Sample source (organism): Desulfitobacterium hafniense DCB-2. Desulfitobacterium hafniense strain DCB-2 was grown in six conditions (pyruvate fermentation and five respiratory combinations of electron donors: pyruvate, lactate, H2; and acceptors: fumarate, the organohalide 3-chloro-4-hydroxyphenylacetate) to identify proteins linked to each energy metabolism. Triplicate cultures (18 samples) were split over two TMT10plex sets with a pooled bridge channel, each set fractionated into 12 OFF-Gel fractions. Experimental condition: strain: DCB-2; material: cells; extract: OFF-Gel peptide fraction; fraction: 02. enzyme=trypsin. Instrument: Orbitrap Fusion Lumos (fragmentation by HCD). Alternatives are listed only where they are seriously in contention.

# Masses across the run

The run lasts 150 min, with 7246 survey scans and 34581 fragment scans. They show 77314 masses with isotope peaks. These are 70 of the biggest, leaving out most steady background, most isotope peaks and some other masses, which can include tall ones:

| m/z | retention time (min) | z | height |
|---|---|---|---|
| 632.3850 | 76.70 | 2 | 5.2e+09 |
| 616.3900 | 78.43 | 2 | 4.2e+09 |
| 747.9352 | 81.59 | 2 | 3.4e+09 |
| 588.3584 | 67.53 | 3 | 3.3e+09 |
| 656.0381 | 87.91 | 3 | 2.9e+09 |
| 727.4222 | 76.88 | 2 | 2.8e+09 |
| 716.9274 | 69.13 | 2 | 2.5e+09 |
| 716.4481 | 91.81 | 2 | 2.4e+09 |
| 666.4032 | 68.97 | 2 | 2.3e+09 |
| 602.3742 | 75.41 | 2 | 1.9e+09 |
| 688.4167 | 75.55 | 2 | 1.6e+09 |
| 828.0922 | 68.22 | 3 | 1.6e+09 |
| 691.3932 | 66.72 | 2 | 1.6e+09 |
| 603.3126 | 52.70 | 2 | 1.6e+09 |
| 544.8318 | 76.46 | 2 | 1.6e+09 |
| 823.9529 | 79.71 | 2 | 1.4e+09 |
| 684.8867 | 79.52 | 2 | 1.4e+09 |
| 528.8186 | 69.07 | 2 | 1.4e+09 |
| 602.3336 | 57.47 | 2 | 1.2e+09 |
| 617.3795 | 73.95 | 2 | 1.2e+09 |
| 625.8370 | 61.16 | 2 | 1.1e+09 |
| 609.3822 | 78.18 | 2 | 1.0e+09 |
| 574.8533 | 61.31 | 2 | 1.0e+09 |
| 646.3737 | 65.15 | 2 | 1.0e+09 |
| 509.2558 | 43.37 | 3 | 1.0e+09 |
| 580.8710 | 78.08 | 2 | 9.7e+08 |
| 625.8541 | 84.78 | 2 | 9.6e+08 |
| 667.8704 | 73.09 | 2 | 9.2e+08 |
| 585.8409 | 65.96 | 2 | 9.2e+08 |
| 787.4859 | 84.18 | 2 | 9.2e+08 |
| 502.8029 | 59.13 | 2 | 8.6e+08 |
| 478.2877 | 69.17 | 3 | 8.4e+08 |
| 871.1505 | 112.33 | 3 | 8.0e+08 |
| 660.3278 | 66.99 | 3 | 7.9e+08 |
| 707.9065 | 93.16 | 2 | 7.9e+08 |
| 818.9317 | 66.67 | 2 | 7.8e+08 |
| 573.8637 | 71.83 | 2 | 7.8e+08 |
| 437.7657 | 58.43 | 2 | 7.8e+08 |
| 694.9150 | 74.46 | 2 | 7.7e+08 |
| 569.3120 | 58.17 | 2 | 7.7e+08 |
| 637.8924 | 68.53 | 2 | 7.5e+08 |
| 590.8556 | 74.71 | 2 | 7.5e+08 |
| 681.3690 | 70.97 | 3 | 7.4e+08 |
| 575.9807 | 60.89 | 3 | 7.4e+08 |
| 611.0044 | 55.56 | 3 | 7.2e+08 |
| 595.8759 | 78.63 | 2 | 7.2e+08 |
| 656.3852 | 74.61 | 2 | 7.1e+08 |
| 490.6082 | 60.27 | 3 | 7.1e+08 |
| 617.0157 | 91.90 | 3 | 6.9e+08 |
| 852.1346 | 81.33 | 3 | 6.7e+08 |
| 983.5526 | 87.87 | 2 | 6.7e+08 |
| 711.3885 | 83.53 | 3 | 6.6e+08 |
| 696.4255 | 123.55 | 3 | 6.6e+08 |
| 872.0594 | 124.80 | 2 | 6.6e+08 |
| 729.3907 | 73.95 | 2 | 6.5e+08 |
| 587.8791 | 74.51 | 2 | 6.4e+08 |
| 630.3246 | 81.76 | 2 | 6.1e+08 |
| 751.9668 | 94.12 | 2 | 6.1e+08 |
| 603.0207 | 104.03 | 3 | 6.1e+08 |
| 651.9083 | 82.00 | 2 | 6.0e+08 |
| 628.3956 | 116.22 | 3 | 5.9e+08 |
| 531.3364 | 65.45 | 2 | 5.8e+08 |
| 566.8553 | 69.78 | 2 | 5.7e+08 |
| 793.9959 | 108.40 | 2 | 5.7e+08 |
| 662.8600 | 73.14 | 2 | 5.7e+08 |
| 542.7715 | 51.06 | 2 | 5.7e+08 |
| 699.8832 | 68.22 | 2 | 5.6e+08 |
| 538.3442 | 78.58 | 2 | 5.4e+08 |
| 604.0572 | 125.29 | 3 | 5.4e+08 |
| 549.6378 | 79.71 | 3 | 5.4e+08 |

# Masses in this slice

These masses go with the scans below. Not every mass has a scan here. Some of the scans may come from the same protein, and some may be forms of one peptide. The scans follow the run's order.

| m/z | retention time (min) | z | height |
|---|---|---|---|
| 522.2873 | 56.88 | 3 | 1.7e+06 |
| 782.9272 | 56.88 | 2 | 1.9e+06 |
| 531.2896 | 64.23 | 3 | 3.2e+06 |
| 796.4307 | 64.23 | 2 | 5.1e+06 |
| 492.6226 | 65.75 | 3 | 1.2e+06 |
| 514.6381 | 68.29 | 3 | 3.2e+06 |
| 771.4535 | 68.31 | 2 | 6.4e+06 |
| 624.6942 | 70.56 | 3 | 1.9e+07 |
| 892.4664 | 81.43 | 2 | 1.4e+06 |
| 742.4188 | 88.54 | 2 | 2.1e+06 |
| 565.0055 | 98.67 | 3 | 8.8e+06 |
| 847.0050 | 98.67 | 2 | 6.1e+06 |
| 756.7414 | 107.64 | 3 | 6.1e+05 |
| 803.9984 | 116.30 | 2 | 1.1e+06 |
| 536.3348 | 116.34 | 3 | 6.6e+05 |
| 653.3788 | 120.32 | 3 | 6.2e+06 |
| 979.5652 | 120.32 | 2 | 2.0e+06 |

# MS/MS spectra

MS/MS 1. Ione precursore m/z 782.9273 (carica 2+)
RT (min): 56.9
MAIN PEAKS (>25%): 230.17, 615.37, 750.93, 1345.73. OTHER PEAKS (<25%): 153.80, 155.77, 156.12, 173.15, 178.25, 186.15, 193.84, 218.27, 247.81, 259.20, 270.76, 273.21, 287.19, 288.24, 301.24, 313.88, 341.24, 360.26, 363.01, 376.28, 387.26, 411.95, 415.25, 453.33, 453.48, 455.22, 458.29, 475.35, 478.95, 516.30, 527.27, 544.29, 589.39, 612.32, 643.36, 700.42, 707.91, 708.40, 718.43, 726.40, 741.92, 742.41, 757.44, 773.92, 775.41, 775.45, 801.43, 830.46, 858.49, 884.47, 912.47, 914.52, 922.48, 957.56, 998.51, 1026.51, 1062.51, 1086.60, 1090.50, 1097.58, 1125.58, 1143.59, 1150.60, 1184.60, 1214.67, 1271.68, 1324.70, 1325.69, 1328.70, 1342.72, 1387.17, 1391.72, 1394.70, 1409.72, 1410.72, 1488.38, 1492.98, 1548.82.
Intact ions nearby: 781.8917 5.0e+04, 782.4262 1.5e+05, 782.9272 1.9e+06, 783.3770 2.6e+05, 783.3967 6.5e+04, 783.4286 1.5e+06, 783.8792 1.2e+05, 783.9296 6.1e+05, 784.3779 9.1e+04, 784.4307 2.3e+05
Match: (tmt)-GQEVM(ox)GENVK(tmt)
Assignment confidence: 99%
Matched peaks:
ion	m/z
cleaved tag	230.17
a(1)	259.20
b(1)	287.19
y(1)	376.28
a(2)	387.26
b(2)	415.25
y(2)	475.35
a(3)	516.30
b(3)-17	527.27
b(3)	544.29
y(3)	589.39
a(4)	615.37
b(4)	643.36
y(4)-18	700.42
y(4)	718.43
b(5)-64	726.40
p-64^2	750.93
y(5)-18	757.44
p-18^2	773.92
y(5)	775.45
y(6)-64	858.49
b(7)-64	912.47
y(6)	922.48
y(7)-64	957.56
b(8)-64	1026.51
a(8)	1062.51
y(8)-64	1086.60
b(8)	1090.50
b(9)-64	1125.58
y(8)	1150.60

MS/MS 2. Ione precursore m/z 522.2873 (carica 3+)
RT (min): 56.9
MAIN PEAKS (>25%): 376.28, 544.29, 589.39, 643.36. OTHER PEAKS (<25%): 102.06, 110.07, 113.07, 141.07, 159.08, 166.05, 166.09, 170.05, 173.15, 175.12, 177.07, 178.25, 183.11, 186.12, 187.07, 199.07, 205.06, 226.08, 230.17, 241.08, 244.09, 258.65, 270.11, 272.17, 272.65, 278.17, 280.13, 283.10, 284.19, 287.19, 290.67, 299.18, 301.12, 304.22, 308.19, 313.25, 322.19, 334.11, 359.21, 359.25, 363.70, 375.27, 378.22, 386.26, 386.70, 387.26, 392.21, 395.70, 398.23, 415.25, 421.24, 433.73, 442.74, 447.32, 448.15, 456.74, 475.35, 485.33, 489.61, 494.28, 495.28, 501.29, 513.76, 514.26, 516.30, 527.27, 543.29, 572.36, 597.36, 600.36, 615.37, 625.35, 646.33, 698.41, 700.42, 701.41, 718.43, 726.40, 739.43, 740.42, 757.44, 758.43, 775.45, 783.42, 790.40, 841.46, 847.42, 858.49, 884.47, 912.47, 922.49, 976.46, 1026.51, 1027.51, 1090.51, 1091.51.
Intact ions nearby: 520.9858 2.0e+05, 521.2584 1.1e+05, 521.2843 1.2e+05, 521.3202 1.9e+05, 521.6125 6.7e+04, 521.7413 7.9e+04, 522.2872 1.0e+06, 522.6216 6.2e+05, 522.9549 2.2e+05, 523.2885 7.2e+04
Same neutral mass as scan 1, in a different charge state and at about the same time. The peaks in common include that scan's b(4), b(8), y(1), y(2), y(3), y(4), y(5) and y(6).
Match: (tmt)-GQEVM(ox)GENVK(tmt)
Assignment confidence: 99%
Matched peaks:
ion	m/z
imm(E)	102.06
GE-28 internal	159.08
M(ox)G-28 internal	177.07
GE internal	187.07
M(ox)G internal	205.06
EN-18 internal	226.08
cleaved tag	230.17
EN internal	244.09
GEN-18 internal	283.10
b(1)	287.19
GEN internal	301.12
M(ox)GE internal	334.11
y(1)-17	359.25
y(1)	376.28
a(2)	387.26
b(2)-17	398.23
b(2)	415.25
M(ox)GEN internal	448.15
y(2)	475.35
a(3)	516.30
b(3)-17	527.27
b(3)	544.29
y(3)-17	572.36
y(3)	589.39
a(4)	615.37
b(4)-18	625.35
b(4)	643.36
y(4)-18	700.42
y(4)-17	701.41
y(4)	718.43
b(5)-64	726.40
y(5)-18	757.44
y(5)-17	758.43
y(5)	775.45
b(6)-64	783.42
b(5)	790.40
b(6)	847.42
y(6)-64	858.49
b(7)-64	912.47
y(6)	922.49
b(7)	976.46
b(8)-64	1026.51
b(8)-64 isotope	1027.51
b(8)	1090.51
b(8) isotope	1091.51

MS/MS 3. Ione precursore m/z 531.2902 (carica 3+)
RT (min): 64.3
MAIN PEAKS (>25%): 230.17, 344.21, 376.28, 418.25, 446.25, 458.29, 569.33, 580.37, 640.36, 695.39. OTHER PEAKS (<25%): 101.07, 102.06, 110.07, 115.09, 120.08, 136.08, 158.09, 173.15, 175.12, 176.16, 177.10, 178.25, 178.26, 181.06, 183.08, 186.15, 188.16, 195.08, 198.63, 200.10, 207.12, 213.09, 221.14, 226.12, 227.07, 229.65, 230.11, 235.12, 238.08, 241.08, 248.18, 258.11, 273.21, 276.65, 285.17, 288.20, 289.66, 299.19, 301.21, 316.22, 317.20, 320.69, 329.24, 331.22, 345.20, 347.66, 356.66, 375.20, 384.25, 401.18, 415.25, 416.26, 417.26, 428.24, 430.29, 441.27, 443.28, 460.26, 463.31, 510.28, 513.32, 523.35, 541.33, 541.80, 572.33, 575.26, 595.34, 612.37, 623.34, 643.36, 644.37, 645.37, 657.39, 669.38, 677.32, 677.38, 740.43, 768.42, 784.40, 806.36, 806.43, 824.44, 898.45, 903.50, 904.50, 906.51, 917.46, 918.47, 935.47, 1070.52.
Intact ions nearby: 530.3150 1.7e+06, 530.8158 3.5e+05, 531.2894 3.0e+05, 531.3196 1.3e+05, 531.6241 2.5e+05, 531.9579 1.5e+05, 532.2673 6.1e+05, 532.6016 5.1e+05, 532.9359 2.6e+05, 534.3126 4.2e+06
Match: (tmt)-NPQAQEDGFK(tmt)
Assignment confidence: 99%
Matched peaks:
ion	m/z
imm(Q)	101.07
imm(E)	102.06
imm(F)	120.08
QA internal	200.10
PQ internal	226.12
QE-28 internal	230.11
cleaved tag	230.17
QE internal	258.11
a(1)	316.22
b(1)	344.21
y(1)	376.28
b(2)	441.27
y(2)	523.35
a(3)	541.33
b(3)	569.33
y(3)	580.37
a(4)	612.37
b(4)-17	623.34
b(4)	640.36
y(4)-18	677.38
y(4)	695.39
a(5)	740.43
b(5)	768.42
y(5)-18	806.43
y(5)	824.44
y(6)-17	935.47

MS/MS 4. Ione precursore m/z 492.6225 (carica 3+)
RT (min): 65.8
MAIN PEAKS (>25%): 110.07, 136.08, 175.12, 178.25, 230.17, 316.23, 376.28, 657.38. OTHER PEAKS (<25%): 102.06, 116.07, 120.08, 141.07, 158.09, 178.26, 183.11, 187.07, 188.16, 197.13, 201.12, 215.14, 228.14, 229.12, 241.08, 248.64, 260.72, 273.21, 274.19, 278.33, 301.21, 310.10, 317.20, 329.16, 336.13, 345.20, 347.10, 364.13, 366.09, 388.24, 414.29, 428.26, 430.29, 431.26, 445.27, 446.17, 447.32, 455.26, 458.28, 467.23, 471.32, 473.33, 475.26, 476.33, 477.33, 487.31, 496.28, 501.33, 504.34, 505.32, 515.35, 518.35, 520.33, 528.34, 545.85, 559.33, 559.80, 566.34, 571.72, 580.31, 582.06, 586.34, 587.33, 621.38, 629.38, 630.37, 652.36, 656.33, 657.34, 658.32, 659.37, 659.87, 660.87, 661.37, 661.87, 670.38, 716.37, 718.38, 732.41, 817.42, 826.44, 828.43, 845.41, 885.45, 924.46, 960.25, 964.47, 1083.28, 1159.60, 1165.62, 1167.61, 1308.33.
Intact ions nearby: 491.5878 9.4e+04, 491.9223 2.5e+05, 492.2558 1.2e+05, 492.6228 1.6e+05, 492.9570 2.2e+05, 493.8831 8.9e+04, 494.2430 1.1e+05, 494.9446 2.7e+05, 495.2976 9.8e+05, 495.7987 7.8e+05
Match: (tmt)-DLEEEVRK(tmt)
Assignment confidence: 75%
Matched peaks:
ion	m/z
imm(E)	102.06
cleaved tag	230.17
y(3)^2	316.23
a(1)	317.20
b(1)	345.20
y(1)	376.28
a(2)	430.29
y(5)^2	445.27
b(2)	458.28
y(2)-17	515.35
a(3)	559.33
y(7)^2	566.34
b(3)	587.33
b(4)	716.37
a(5)	817.42
b(5)	845.41

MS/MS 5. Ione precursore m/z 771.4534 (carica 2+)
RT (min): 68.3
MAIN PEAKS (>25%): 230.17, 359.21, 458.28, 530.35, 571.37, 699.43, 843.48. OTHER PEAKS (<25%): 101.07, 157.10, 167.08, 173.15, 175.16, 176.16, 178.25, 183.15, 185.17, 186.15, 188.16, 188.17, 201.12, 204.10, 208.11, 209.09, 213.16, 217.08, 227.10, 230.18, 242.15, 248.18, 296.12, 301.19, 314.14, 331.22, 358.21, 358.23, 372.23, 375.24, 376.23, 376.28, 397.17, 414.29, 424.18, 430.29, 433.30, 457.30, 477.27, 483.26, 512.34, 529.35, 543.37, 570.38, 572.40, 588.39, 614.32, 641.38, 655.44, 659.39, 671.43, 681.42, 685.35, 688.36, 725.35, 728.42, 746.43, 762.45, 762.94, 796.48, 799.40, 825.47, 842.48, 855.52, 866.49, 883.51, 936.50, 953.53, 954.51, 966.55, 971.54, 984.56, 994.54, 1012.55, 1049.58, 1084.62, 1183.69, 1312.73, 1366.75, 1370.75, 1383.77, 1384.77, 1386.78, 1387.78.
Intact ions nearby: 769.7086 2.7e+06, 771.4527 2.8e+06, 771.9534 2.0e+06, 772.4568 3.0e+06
Match: (tmt)-EVIQPSEPGK(tmt)
Assignment confidence: 99%
Matched peaks:
ion	m/z
imm(Q)	101.07
VI-28 internal	185.17
EP-18 internal	209.09
VI internal	213.16
SE internal	217.08
EP internal	227.10
cleaved tag	230.17
IQ internal	242.15
PSE-18 internal	296.12
PSE internal	314.14
a(1)	331.22
b(1)	359.21
y(1)	376.28
a(2)	430.29
y(2)	433.30
b(2)	458.28
y(7)-18^2	477.27
y(3)-18	512.34
y(3)	530.35
a(3)	543.37
b(3)	571.37
y(4)-18	641.38
y(4)	659.39
a(4)	671.43
b(4)-18	681.42
b(4)	699.43
y(5)-18	728.42
y(5)	746.43
p-18^2	762.45
p-17^2	762.94
b(5)	796.48
y(6)-18	825.47
y(6)	843.48
a(6)	855.52
b(6)-17	866.49
b(6)	883.51
y(7)-18	953.53
y(7)-17	954.51
y(7)	971.54
a(7)	984.56
b(7)-18	994.54
b(7)	1012.55
y(8)	1084.62
y(9)	1183.69

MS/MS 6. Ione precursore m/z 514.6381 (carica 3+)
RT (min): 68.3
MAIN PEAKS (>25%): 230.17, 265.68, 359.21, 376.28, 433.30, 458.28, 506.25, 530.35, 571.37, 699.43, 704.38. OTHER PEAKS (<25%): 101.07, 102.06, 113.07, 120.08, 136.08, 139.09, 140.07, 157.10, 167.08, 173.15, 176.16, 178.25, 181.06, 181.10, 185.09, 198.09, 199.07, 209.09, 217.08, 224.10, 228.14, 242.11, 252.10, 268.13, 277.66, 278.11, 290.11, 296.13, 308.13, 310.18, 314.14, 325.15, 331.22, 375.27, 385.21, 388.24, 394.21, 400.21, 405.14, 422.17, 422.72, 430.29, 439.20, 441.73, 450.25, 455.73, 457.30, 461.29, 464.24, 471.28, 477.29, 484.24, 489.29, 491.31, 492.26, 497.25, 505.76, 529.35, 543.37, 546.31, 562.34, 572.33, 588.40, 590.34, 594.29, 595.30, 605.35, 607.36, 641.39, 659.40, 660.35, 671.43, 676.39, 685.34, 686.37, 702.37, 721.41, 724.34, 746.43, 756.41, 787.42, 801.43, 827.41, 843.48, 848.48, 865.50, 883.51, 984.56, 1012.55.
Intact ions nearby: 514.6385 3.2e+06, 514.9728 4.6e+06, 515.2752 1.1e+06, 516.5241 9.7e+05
Same neutral mass as scan 5, at another charge and at about the same time. Recurring here: scan 5's b(6), b(7), y(1), y(2), y(3), y(4), y(5) and y(6).
Match: (tmt)-EVIQPSEPGK(tmt)
Assignment confidence: 99%
Matched peaks:
ion	m/z
imm(Q)	101.07
imm(E)	102.06
PS-28 internal	157.10
PS-18 internal	167.08
PS internal	185.09
SE-18 internal	199.07
SE internal	217.08
cleaved tag	230.17
y(3)^2	265.68
PSE-18 internal	296.13
PSE internal	314.14
a(1)	331.22
b(1)	359.21
y(1)	376.28
a(2)	430.29
y(2)	433.30
b(2)	458.28
y(3)	530.35
a(3)	543.37
b(3)	571.37
y(4)-18	641.39
y(4)	659.40
a(4)	671.43
b(4)	699.43
y(5)	746.43
y(6)	843.48
b(6)-18	865.50
b(6)	883.51
a(7)	984.56
b(7)	1012.55

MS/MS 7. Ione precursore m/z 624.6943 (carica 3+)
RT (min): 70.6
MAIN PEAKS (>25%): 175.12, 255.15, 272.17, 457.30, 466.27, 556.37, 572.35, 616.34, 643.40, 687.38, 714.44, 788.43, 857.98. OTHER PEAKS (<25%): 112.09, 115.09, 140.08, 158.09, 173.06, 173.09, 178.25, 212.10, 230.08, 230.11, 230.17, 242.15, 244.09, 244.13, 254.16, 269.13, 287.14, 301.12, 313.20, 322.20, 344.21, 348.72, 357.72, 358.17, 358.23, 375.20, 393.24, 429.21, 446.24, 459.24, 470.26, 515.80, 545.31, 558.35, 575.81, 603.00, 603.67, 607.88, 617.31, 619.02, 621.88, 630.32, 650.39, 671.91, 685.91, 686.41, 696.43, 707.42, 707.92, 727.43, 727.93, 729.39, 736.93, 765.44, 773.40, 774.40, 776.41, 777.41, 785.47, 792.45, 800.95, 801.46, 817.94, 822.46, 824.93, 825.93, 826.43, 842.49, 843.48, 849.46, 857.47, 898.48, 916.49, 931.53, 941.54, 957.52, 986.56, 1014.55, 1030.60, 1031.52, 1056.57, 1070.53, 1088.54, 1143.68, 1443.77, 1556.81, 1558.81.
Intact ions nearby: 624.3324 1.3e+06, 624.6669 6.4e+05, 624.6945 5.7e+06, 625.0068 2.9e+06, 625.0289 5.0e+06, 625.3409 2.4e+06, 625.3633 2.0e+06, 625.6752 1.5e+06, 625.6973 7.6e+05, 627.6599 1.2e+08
Match: (tmt)-NDK(tmt)DVLVGATEPR
Assignment confidence: 99%
Matched peaks:
ion	m/z
imm(R-17)	112.09
y(1)-17	158.09
y(1)	175.12
GAT-18 internal	212.10
GAT internal	230.11
cleaved tag	230.17
y(2)-18	254.16
y(2)-17	255.15
y(2)	272.17
b(1)	344.21
b(2)	459.24
b(4)^2	466.27
b(5)^2	515.80
b(6)^2	572.35
p-17^3	619.02
b(7)^2	621.88
y(6)	630.32
b(8)^2	650.39
b(9)^2	685.91
b(9)^2 isotope	686.41
y(11)^2	707.42
y(11)^2 isotope	707.92
b(10)-18^2	727.43
b(10)-18^2 isotope	727.93
y(7)	729.39
b(11)^2	800.95
b(11)^2 isotope	801.46
b(4)	931.53
y(9)	941.54
b(5)	1030.60
y(10)	1056.57
b(6)	1143.68
Likely interfering peptide: (tmt)-QVVSAAGDGATAAVAAER, 3+, precursor 625.01. Ions: y(3) 375.20, y(4) 446.24, b(2) 457.30, y(5) 545.31, b(3) 556.37, y(6) 616.34, b(4) 643.40, y(7) 687.38, b(5) 714.44, b(6) 785.47, y(8) 788.43, y(10) 916.49, b(8) 957.52, b(9) 1014.55, y(11) 1031.52, y(12) 1088.54

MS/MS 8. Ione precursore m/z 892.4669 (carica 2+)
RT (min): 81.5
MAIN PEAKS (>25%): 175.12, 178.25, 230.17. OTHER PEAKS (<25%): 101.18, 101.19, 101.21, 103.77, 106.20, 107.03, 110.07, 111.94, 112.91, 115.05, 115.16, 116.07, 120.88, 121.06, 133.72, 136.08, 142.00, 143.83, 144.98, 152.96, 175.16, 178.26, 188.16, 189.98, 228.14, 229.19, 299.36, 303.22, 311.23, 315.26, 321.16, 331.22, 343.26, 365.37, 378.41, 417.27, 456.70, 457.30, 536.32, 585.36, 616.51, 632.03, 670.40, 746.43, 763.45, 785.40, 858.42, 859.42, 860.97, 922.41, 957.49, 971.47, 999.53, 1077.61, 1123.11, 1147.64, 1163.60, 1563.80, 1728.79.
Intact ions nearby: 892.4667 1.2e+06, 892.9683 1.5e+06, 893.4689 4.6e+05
Match: (tmt)-INQVEADYAYNVR
Assignment confidence: 75%
Matched peaks:
ion	m/z
imm(Y)	136.08
y(1)	175.12
cleaved tag	230.17
a(1)	315.26
b(1)	343.26
b(2)	457.30
b(3)	585.36
y(6)	785.40
y(8)	971.47
b(7)	999.53

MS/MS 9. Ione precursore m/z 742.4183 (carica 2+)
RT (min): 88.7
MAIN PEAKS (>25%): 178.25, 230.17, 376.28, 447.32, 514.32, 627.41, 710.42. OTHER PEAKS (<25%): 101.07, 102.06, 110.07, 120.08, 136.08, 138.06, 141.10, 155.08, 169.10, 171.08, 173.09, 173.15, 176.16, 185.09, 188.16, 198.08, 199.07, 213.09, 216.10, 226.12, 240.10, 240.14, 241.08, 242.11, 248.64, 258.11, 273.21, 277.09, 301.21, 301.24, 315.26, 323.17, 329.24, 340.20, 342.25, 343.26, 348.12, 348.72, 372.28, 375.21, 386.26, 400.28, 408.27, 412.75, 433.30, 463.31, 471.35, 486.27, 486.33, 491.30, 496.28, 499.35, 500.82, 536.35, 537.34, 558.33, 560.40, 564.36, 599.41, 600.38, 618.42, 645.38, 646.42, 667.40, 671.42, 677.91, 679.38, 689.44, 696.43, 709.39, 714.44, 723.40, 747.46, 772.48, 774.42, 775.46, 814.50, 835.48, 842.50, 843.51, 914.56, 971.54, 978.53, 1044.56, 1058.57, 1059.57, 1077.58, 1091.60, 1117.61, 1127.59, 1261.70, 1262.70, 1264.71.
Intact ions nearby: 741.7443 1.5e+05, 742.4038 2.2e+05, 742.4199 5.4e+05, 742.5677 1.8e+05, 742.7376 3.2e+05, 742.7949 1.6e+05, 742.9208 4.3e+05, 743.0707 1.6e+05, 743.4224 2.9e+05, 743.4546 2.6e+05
Match: (tmt)-VGLFEM(ox)ADK(tmt)
Assignment confidence: 80%
Matched peaks:
ion	m/z
imm(E)	102.06
imm(F)	120.08
cleaved tag	230.17
a(1)	301.24
b(1)	329.24
y(1)	376.28
b(2)	386.26
a(3)	471.35
y(2)	491.30
b(3)	499.35
a(4)	618.42
y(4)-64	645.38
b(4)	646.42
p-64^2	710.42
a(5)	747.46
y(5)-64	774.42
b(5)	775.46
b(8)-64	1044.56
y(8)-64	1091.60

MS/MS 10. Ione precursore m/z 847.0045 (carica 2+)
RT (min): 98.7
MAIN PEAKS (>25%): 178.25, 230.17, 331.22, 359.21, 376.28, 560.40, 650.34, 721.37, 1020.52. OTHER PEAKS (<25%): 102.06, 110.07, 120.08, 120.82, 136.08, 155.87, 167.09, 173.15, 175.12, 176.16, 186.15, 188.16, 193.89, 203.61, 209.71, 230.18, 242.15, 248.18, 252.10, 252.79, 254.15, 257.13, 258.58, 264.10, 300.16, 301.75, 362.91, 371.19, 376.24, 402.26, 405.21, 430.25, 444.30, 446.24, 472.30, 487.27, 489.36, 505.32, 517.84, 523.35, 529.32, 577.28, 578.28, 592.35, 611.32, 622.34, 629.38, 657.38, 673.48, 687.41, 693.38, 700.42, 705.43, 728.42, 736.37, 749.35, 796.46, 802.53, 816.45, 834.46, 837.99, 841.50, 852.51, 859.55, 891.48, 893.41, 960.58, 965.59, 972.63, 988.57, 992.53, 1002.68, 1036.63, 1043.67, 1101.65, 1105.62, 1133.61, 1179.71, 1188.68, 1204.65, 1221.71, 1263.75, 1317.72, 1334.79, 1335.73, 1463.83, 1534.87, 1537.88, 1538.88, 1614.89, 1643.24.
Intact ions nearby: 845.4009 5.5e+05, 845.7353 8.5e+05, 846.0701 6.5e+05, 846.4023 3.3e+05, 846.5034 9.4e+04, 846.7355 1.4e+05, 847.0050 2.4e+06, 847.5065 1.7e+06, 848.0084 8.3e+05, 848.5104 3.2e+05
Match: (tmt)-EAGYALGEIALK(tmt)
Assignment confidence: 99%
Matched peaks:
ion	m/z
imm(E)	102.06
imm(Y)	136.08
cleaved tag	230.17
ALG internal	242.15
LGE internal	300.16
a(1)	331.22
b(1)	359.21
ALGE internal	371.19
y(1)	376.28
a(2)	402.26
GYAL internal	405.21
b(2)	430.25
b(3)	487.27
y(2)	489.36
y(3)	560.40
a(4)	622.34
b(4)	650.34
y(4)	673.48
a(5)	693.38
b(5)	721.37
y(5)	802.53
b(6)-18	816.45
b(6)	834.46
p-18^2	837.99
y(6)	859.55
b(7)	891.48
y(7)	972.63
a(8)	992.53
b(8)	1020.52
y(8)	1043.67
a(9)	1105.62
b(9)	1133.61
b(10)	1204.65
y(10)	1263.75
b(11)	1317.72
y(11)	1334.79

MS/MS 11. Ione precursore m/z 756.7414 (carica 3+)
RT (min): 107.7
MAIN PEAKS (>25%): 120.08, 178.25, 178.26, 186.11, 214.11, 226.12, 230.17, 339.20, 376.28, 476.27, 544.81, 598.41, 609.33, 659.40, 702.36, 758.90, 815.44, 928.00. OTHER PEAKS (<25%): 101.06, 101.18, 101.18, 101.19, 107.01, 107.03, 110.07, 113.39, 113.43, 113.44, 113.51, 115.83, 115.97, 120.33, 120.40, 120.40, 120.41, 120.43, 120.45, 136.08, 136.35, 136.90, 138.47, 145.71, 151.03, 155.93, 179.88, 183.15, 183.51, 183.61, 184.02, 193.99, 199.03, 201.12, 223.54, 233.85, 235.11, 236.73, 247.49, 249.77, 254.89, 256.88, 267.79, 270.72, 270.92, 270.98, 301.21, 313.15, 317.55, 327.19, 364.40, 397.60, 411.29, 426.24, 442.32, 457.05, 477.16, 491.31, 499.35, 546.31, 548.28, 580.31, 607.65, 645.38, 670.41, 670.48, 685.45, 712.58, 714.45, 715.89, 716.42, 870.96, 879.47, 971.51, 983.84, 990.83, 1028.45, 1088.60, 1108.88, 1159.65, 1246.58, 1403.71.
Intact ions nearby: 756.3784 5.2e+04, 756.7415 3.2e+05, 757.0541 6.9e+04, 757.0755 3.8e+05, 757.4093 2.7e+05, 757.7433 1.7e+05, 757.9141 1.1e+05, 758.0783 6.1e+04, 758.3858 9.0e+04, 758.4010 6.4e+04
Match: none found

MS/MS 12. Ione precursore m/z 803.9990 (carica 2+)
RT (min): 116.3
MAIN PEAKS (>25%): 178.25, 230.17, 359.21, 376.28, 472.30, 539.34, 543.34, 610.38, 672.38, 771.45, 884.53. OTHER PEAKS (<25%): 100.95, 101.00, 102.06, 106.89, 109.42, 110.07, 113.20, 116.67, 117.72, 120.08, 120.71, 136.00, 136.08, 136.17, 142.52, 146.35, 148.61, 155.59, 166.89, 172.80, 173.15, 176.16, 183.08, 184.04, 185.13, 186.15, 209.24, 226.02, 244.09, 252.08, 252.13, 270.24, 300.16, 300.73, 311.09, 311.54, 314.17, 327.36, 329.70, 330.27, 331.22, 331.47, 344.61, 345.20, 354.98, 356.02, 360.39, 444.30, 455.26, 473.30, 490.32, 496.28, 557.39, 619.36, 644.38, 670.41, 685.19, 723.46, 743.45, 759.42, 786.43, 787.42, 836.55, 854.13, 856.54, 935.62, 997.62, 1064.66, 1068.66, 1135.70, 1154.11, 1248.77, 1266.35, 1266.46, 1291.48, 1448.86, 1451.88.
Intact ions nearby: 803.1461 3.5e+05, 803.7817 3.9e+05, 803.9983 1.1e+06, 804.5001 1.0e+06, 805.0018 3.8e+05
Match: (tmt)-ELAEVLLAYK(tmt)
Assignment confidence: 99%
Matched peaks:
ion	m/z
imm(E)	102.06
imm(Y)	136.08
LA internal	185.13
cleaved tag	230.17
AEV internal	300.16
LAE internal	314.17
a(1)	331.22
b(1)	359.21
y(1)	376.28
a(2)	444.30
b(2)	472.30
y(2)	539.34
b(3)	543.34
y(3)	610.38
a(4)	644.38
b(4)	672.38
y(4)	723.46
a(5)	743.45
b(5)	771.45
y(5)	836.55
a(6)	856.54
b(6)	884.53
y(6)	935.62
b(7)	997.62
y(7)	1064.66
b(8)	1068.66
y(8)	1135.70
y(9)	1248.77

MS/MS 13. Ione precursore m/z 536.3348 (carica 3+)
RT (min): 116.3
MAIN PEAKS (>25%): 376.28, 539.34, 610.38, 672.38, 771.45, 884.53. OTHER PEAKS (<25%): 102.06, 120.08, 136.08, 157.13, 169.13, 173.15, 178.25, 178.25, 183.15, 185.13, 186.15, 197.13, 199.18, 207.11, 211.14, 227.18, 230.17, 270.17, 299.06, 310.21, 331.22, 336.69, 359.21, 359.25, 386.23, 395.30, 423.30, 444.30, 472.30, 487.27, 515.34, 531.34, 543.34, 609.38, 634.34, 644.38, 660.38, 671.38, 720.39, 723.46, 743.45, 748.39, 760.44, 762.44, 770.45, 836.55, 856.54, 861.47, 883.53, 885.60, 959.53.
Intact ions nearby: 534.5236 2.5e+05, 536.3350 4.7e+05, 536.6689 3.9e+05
Same neutral mass as scan 12, in a different charge state and at about the same time. Shared peaks include scan 12's b(4), b(5), b(6), y(1), y(2), y(3), y(4) and y(5).
Match: (tmt)-ELAEVLLAYK(tmt)
Assignment confidence: 99%
Matched peaks:
ion	m/z
imm(E)	102.06
imm(Y)	136.08
LA-28 internal	157.13
LA internal	185.13
LL-28 internal	199.18
LL internal	227.18
cleaved tag	230.17
y(2)^2	270.17
a(1)	331.22
b(1)	359.21
y(1)-17	359.25
y(1)	376.28
a(2)	444.30
b(2)	472.30
a(3)	515.34
y(2)	539.34
b(3)	543.34
y(3)	610.38
a(4)	644.38
b(4)	672.38
y(4)	723.46
a(5)	743.45
b(5)	771.45
y(5)	836.55
a(6)	856.54
b(6)	884.53

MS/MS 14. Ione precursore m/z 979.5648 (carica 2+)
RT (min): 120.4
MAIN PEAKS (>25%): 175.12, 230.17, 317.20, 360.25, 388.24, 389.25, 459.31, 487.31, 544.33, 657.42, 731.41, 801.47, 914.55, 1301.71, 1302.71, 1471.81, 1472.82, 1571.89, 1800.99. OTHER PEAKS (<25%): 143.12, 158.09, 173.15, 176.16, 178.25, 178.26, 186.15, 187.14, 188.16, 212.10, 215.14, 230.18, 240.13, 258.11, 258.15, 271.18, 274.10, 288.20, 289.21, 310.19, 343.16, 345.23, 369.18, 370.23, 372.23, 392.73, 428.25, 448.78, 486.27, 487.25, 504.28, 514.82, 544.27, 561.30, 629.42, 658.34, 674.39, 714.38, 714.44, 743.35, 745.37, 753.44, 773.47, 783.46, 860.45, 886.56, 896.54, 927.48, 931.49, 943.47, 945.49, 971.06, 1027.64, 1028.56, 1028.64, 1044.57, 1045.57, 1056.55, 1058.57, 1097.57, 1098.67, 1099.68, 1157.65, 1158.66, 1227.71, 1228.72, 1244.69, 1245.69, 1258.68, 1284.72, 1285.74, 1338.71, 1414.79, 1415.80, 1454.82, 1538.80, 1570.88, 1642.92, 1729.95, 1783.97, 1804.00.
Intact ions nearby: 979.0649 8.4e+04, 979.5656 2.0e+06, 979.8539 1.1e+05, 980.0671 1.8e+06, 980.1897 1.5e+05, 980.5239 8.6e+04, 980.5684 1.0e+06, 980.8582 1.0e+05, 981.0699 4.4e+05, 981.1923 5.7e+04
Match: (tmt)-SAVGIGSLLAEGIGDTLR
Assignment confidence: 99%
Matched peaks:
ion	m/z
y(1)-17	158.09
y(1)	175.12
TL-28 internal	187.14
TL internal	215.14
cleaved tag	230.17
IGS-18 internal	240.13
AEG internal	258.11
IGS internal	258.15
y(2)-17	271.18
GDT internal	274.10
y(2)	288.20
a(1)	289.21
b(1)	317.20
GIGD internal	343.16
a(2)	360.25
b(2)-18	370.23
y(3)-17	372.23
b(2)	388.24
y(3)	389.25
a(3)	459.31
y(4)-18	486.27
y(4)-17	487.25
b(3)	487.31
y(4)	504.28
y(5)-17	544.27
b(4)	544.33
y(5)	561.30
a(5)	629.42
b(5)	657.42
y(6)	674.39
y(7)-17	714.38
b(6)	714.44
y(7)	731.41
a(7)	773.47
b(7)-18	783.46
b(7)	801.47
y(8)	860.45
a(8)	886.56
b(8)-18	896.54
b(8)	914.55
y(9)	931.49
p-17^2	971.06
b(9)	1027.64
y(10)	1044.57
b(10)	1098.67
b(10) isotope	1099.68
y(11)	1157.65
b(11)	1227.71
y(12)	1244.69
y(12) isotope	1245.69
y(13)	1301.71
y(14)	1414.79
y(15)	1471.81
y(16)	1570.88
Likely interfering peptide: (tmt)-NAQDSISLIQTAEGALNETHSILQR, 3+, precursor 980.19. Ions: b(4) 658.34, b(5) 745.37, y(6) 753.44, b(7) 945.49, b(8) 1058.57, y(9) 1097.57, y(12) 1338.71, y(14) 1538.80

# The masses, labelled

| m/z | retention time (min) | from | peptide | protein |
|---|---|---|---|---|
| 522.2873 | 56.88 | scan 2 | (tmt)-GQEVM(ox)GENVK(tmt) | HTH-type transcriptional regulatory protein TyrR (B8G1Q9) |
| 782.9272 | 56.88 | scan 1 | (tmt)-GQEVM(ox)GENVK(tmt) | HTH-type transcriptional regulatory protein TyrR (B8G1Q9) |
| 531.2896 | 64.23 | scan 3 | (tmt)-NPQAQEDGFK(tmt) | Penicillin-binding protein 2 (B8FVF1) |
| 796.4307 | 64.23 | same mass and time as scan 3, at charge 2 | (tmt)-NPQAQEDGFK(tmt) | Penicillin-binding protein 2 (B8FVF1) |
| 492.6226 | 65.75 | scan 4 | (tmt)-DLEEEVRK(tmt) (uncertain) | HTH-type transcriptional regulatory protein TyrR (B8G1Q9), if the peptide is right |
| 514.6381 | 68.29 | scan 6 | (tmt)-EVIQPSEPGK(tmt) | Penicillin-binding protein 2 (B8FVF1) |
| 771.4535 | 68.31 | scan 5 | (tmt)-EVIQPSEPGK(tmt) | Penicillin-binding protein 2 (B8FVF1) |
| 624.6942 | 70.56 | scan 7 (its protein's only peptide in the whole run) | (tmt)-NDK(tmt)DVLVGATEPR | Gamma-glutamyltransferase (B8FS95) (rests on one peptide) |
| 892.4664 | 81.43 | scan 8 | (tmt)-INQVEADYAYNVR (uncertain) | Penicillin-binding protein 2 (B8FVF1), if the peptide is right |
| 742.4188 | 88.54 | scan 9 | (tmt)-VGLFEM(ox)ADK(tmt) (uncertain) | HTH-type transcriptional regulatory protein TyrR (B8G1Q9), if the peptide is right |
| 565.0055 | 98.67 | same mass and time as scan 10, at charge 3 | (tmt)-EAGYALGEIALK(tmt) | ispG |
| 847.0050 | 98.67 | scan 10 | (tmt)-EAGYALGEIALK(tmt) | ispG |
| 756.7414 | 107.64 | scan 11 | not assigned | - |
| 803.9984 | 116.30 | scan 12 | (tmt)-ELAEVLLAYK(tmt) | HTH-type transcriptional regulatory protein TyrR (B8G1Q9) |
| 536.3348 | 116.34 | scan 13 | (tmt)-ELAEVLLAYK(tmt) | HTH-type transcriptional regulatory protein TyrR (B8G1Q9) |
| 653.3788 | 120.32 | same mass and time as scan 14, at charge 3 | (tmt)-SAVGIGSLLAEGIGDTLR | ispG |
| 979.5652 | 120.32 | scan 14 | (tmt)-SAVGIGSLLAEGIGDTLR | ispG |

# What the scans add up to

- Scans 1, 2, 12 and 13: 2 peptides of HTH-type transcriptional regulatory protein TyrR (Dhaf_0365, B8G1Q9). These scans cover residues 50-59 and 357-366 of its 464 residues. Scans 4 and 9 may belong here too.
- Scans 3, 5 and 6: 2 peptides of Penicillin-binding protein 2 (Dhaf_4348, B8FVF1). These scans cover residues 202-211 and 252-261 of its 697 residues. Scan 8 may belong here too.
- Scans 10 and 14: 2 peptides of 4-hydroxy-3-methylbut-2-en-1-yl diphosphate synthase (flavodoxin) (ispG, B8FR29). These scans cover residues 61-72 and 214-231 of its 364 residues.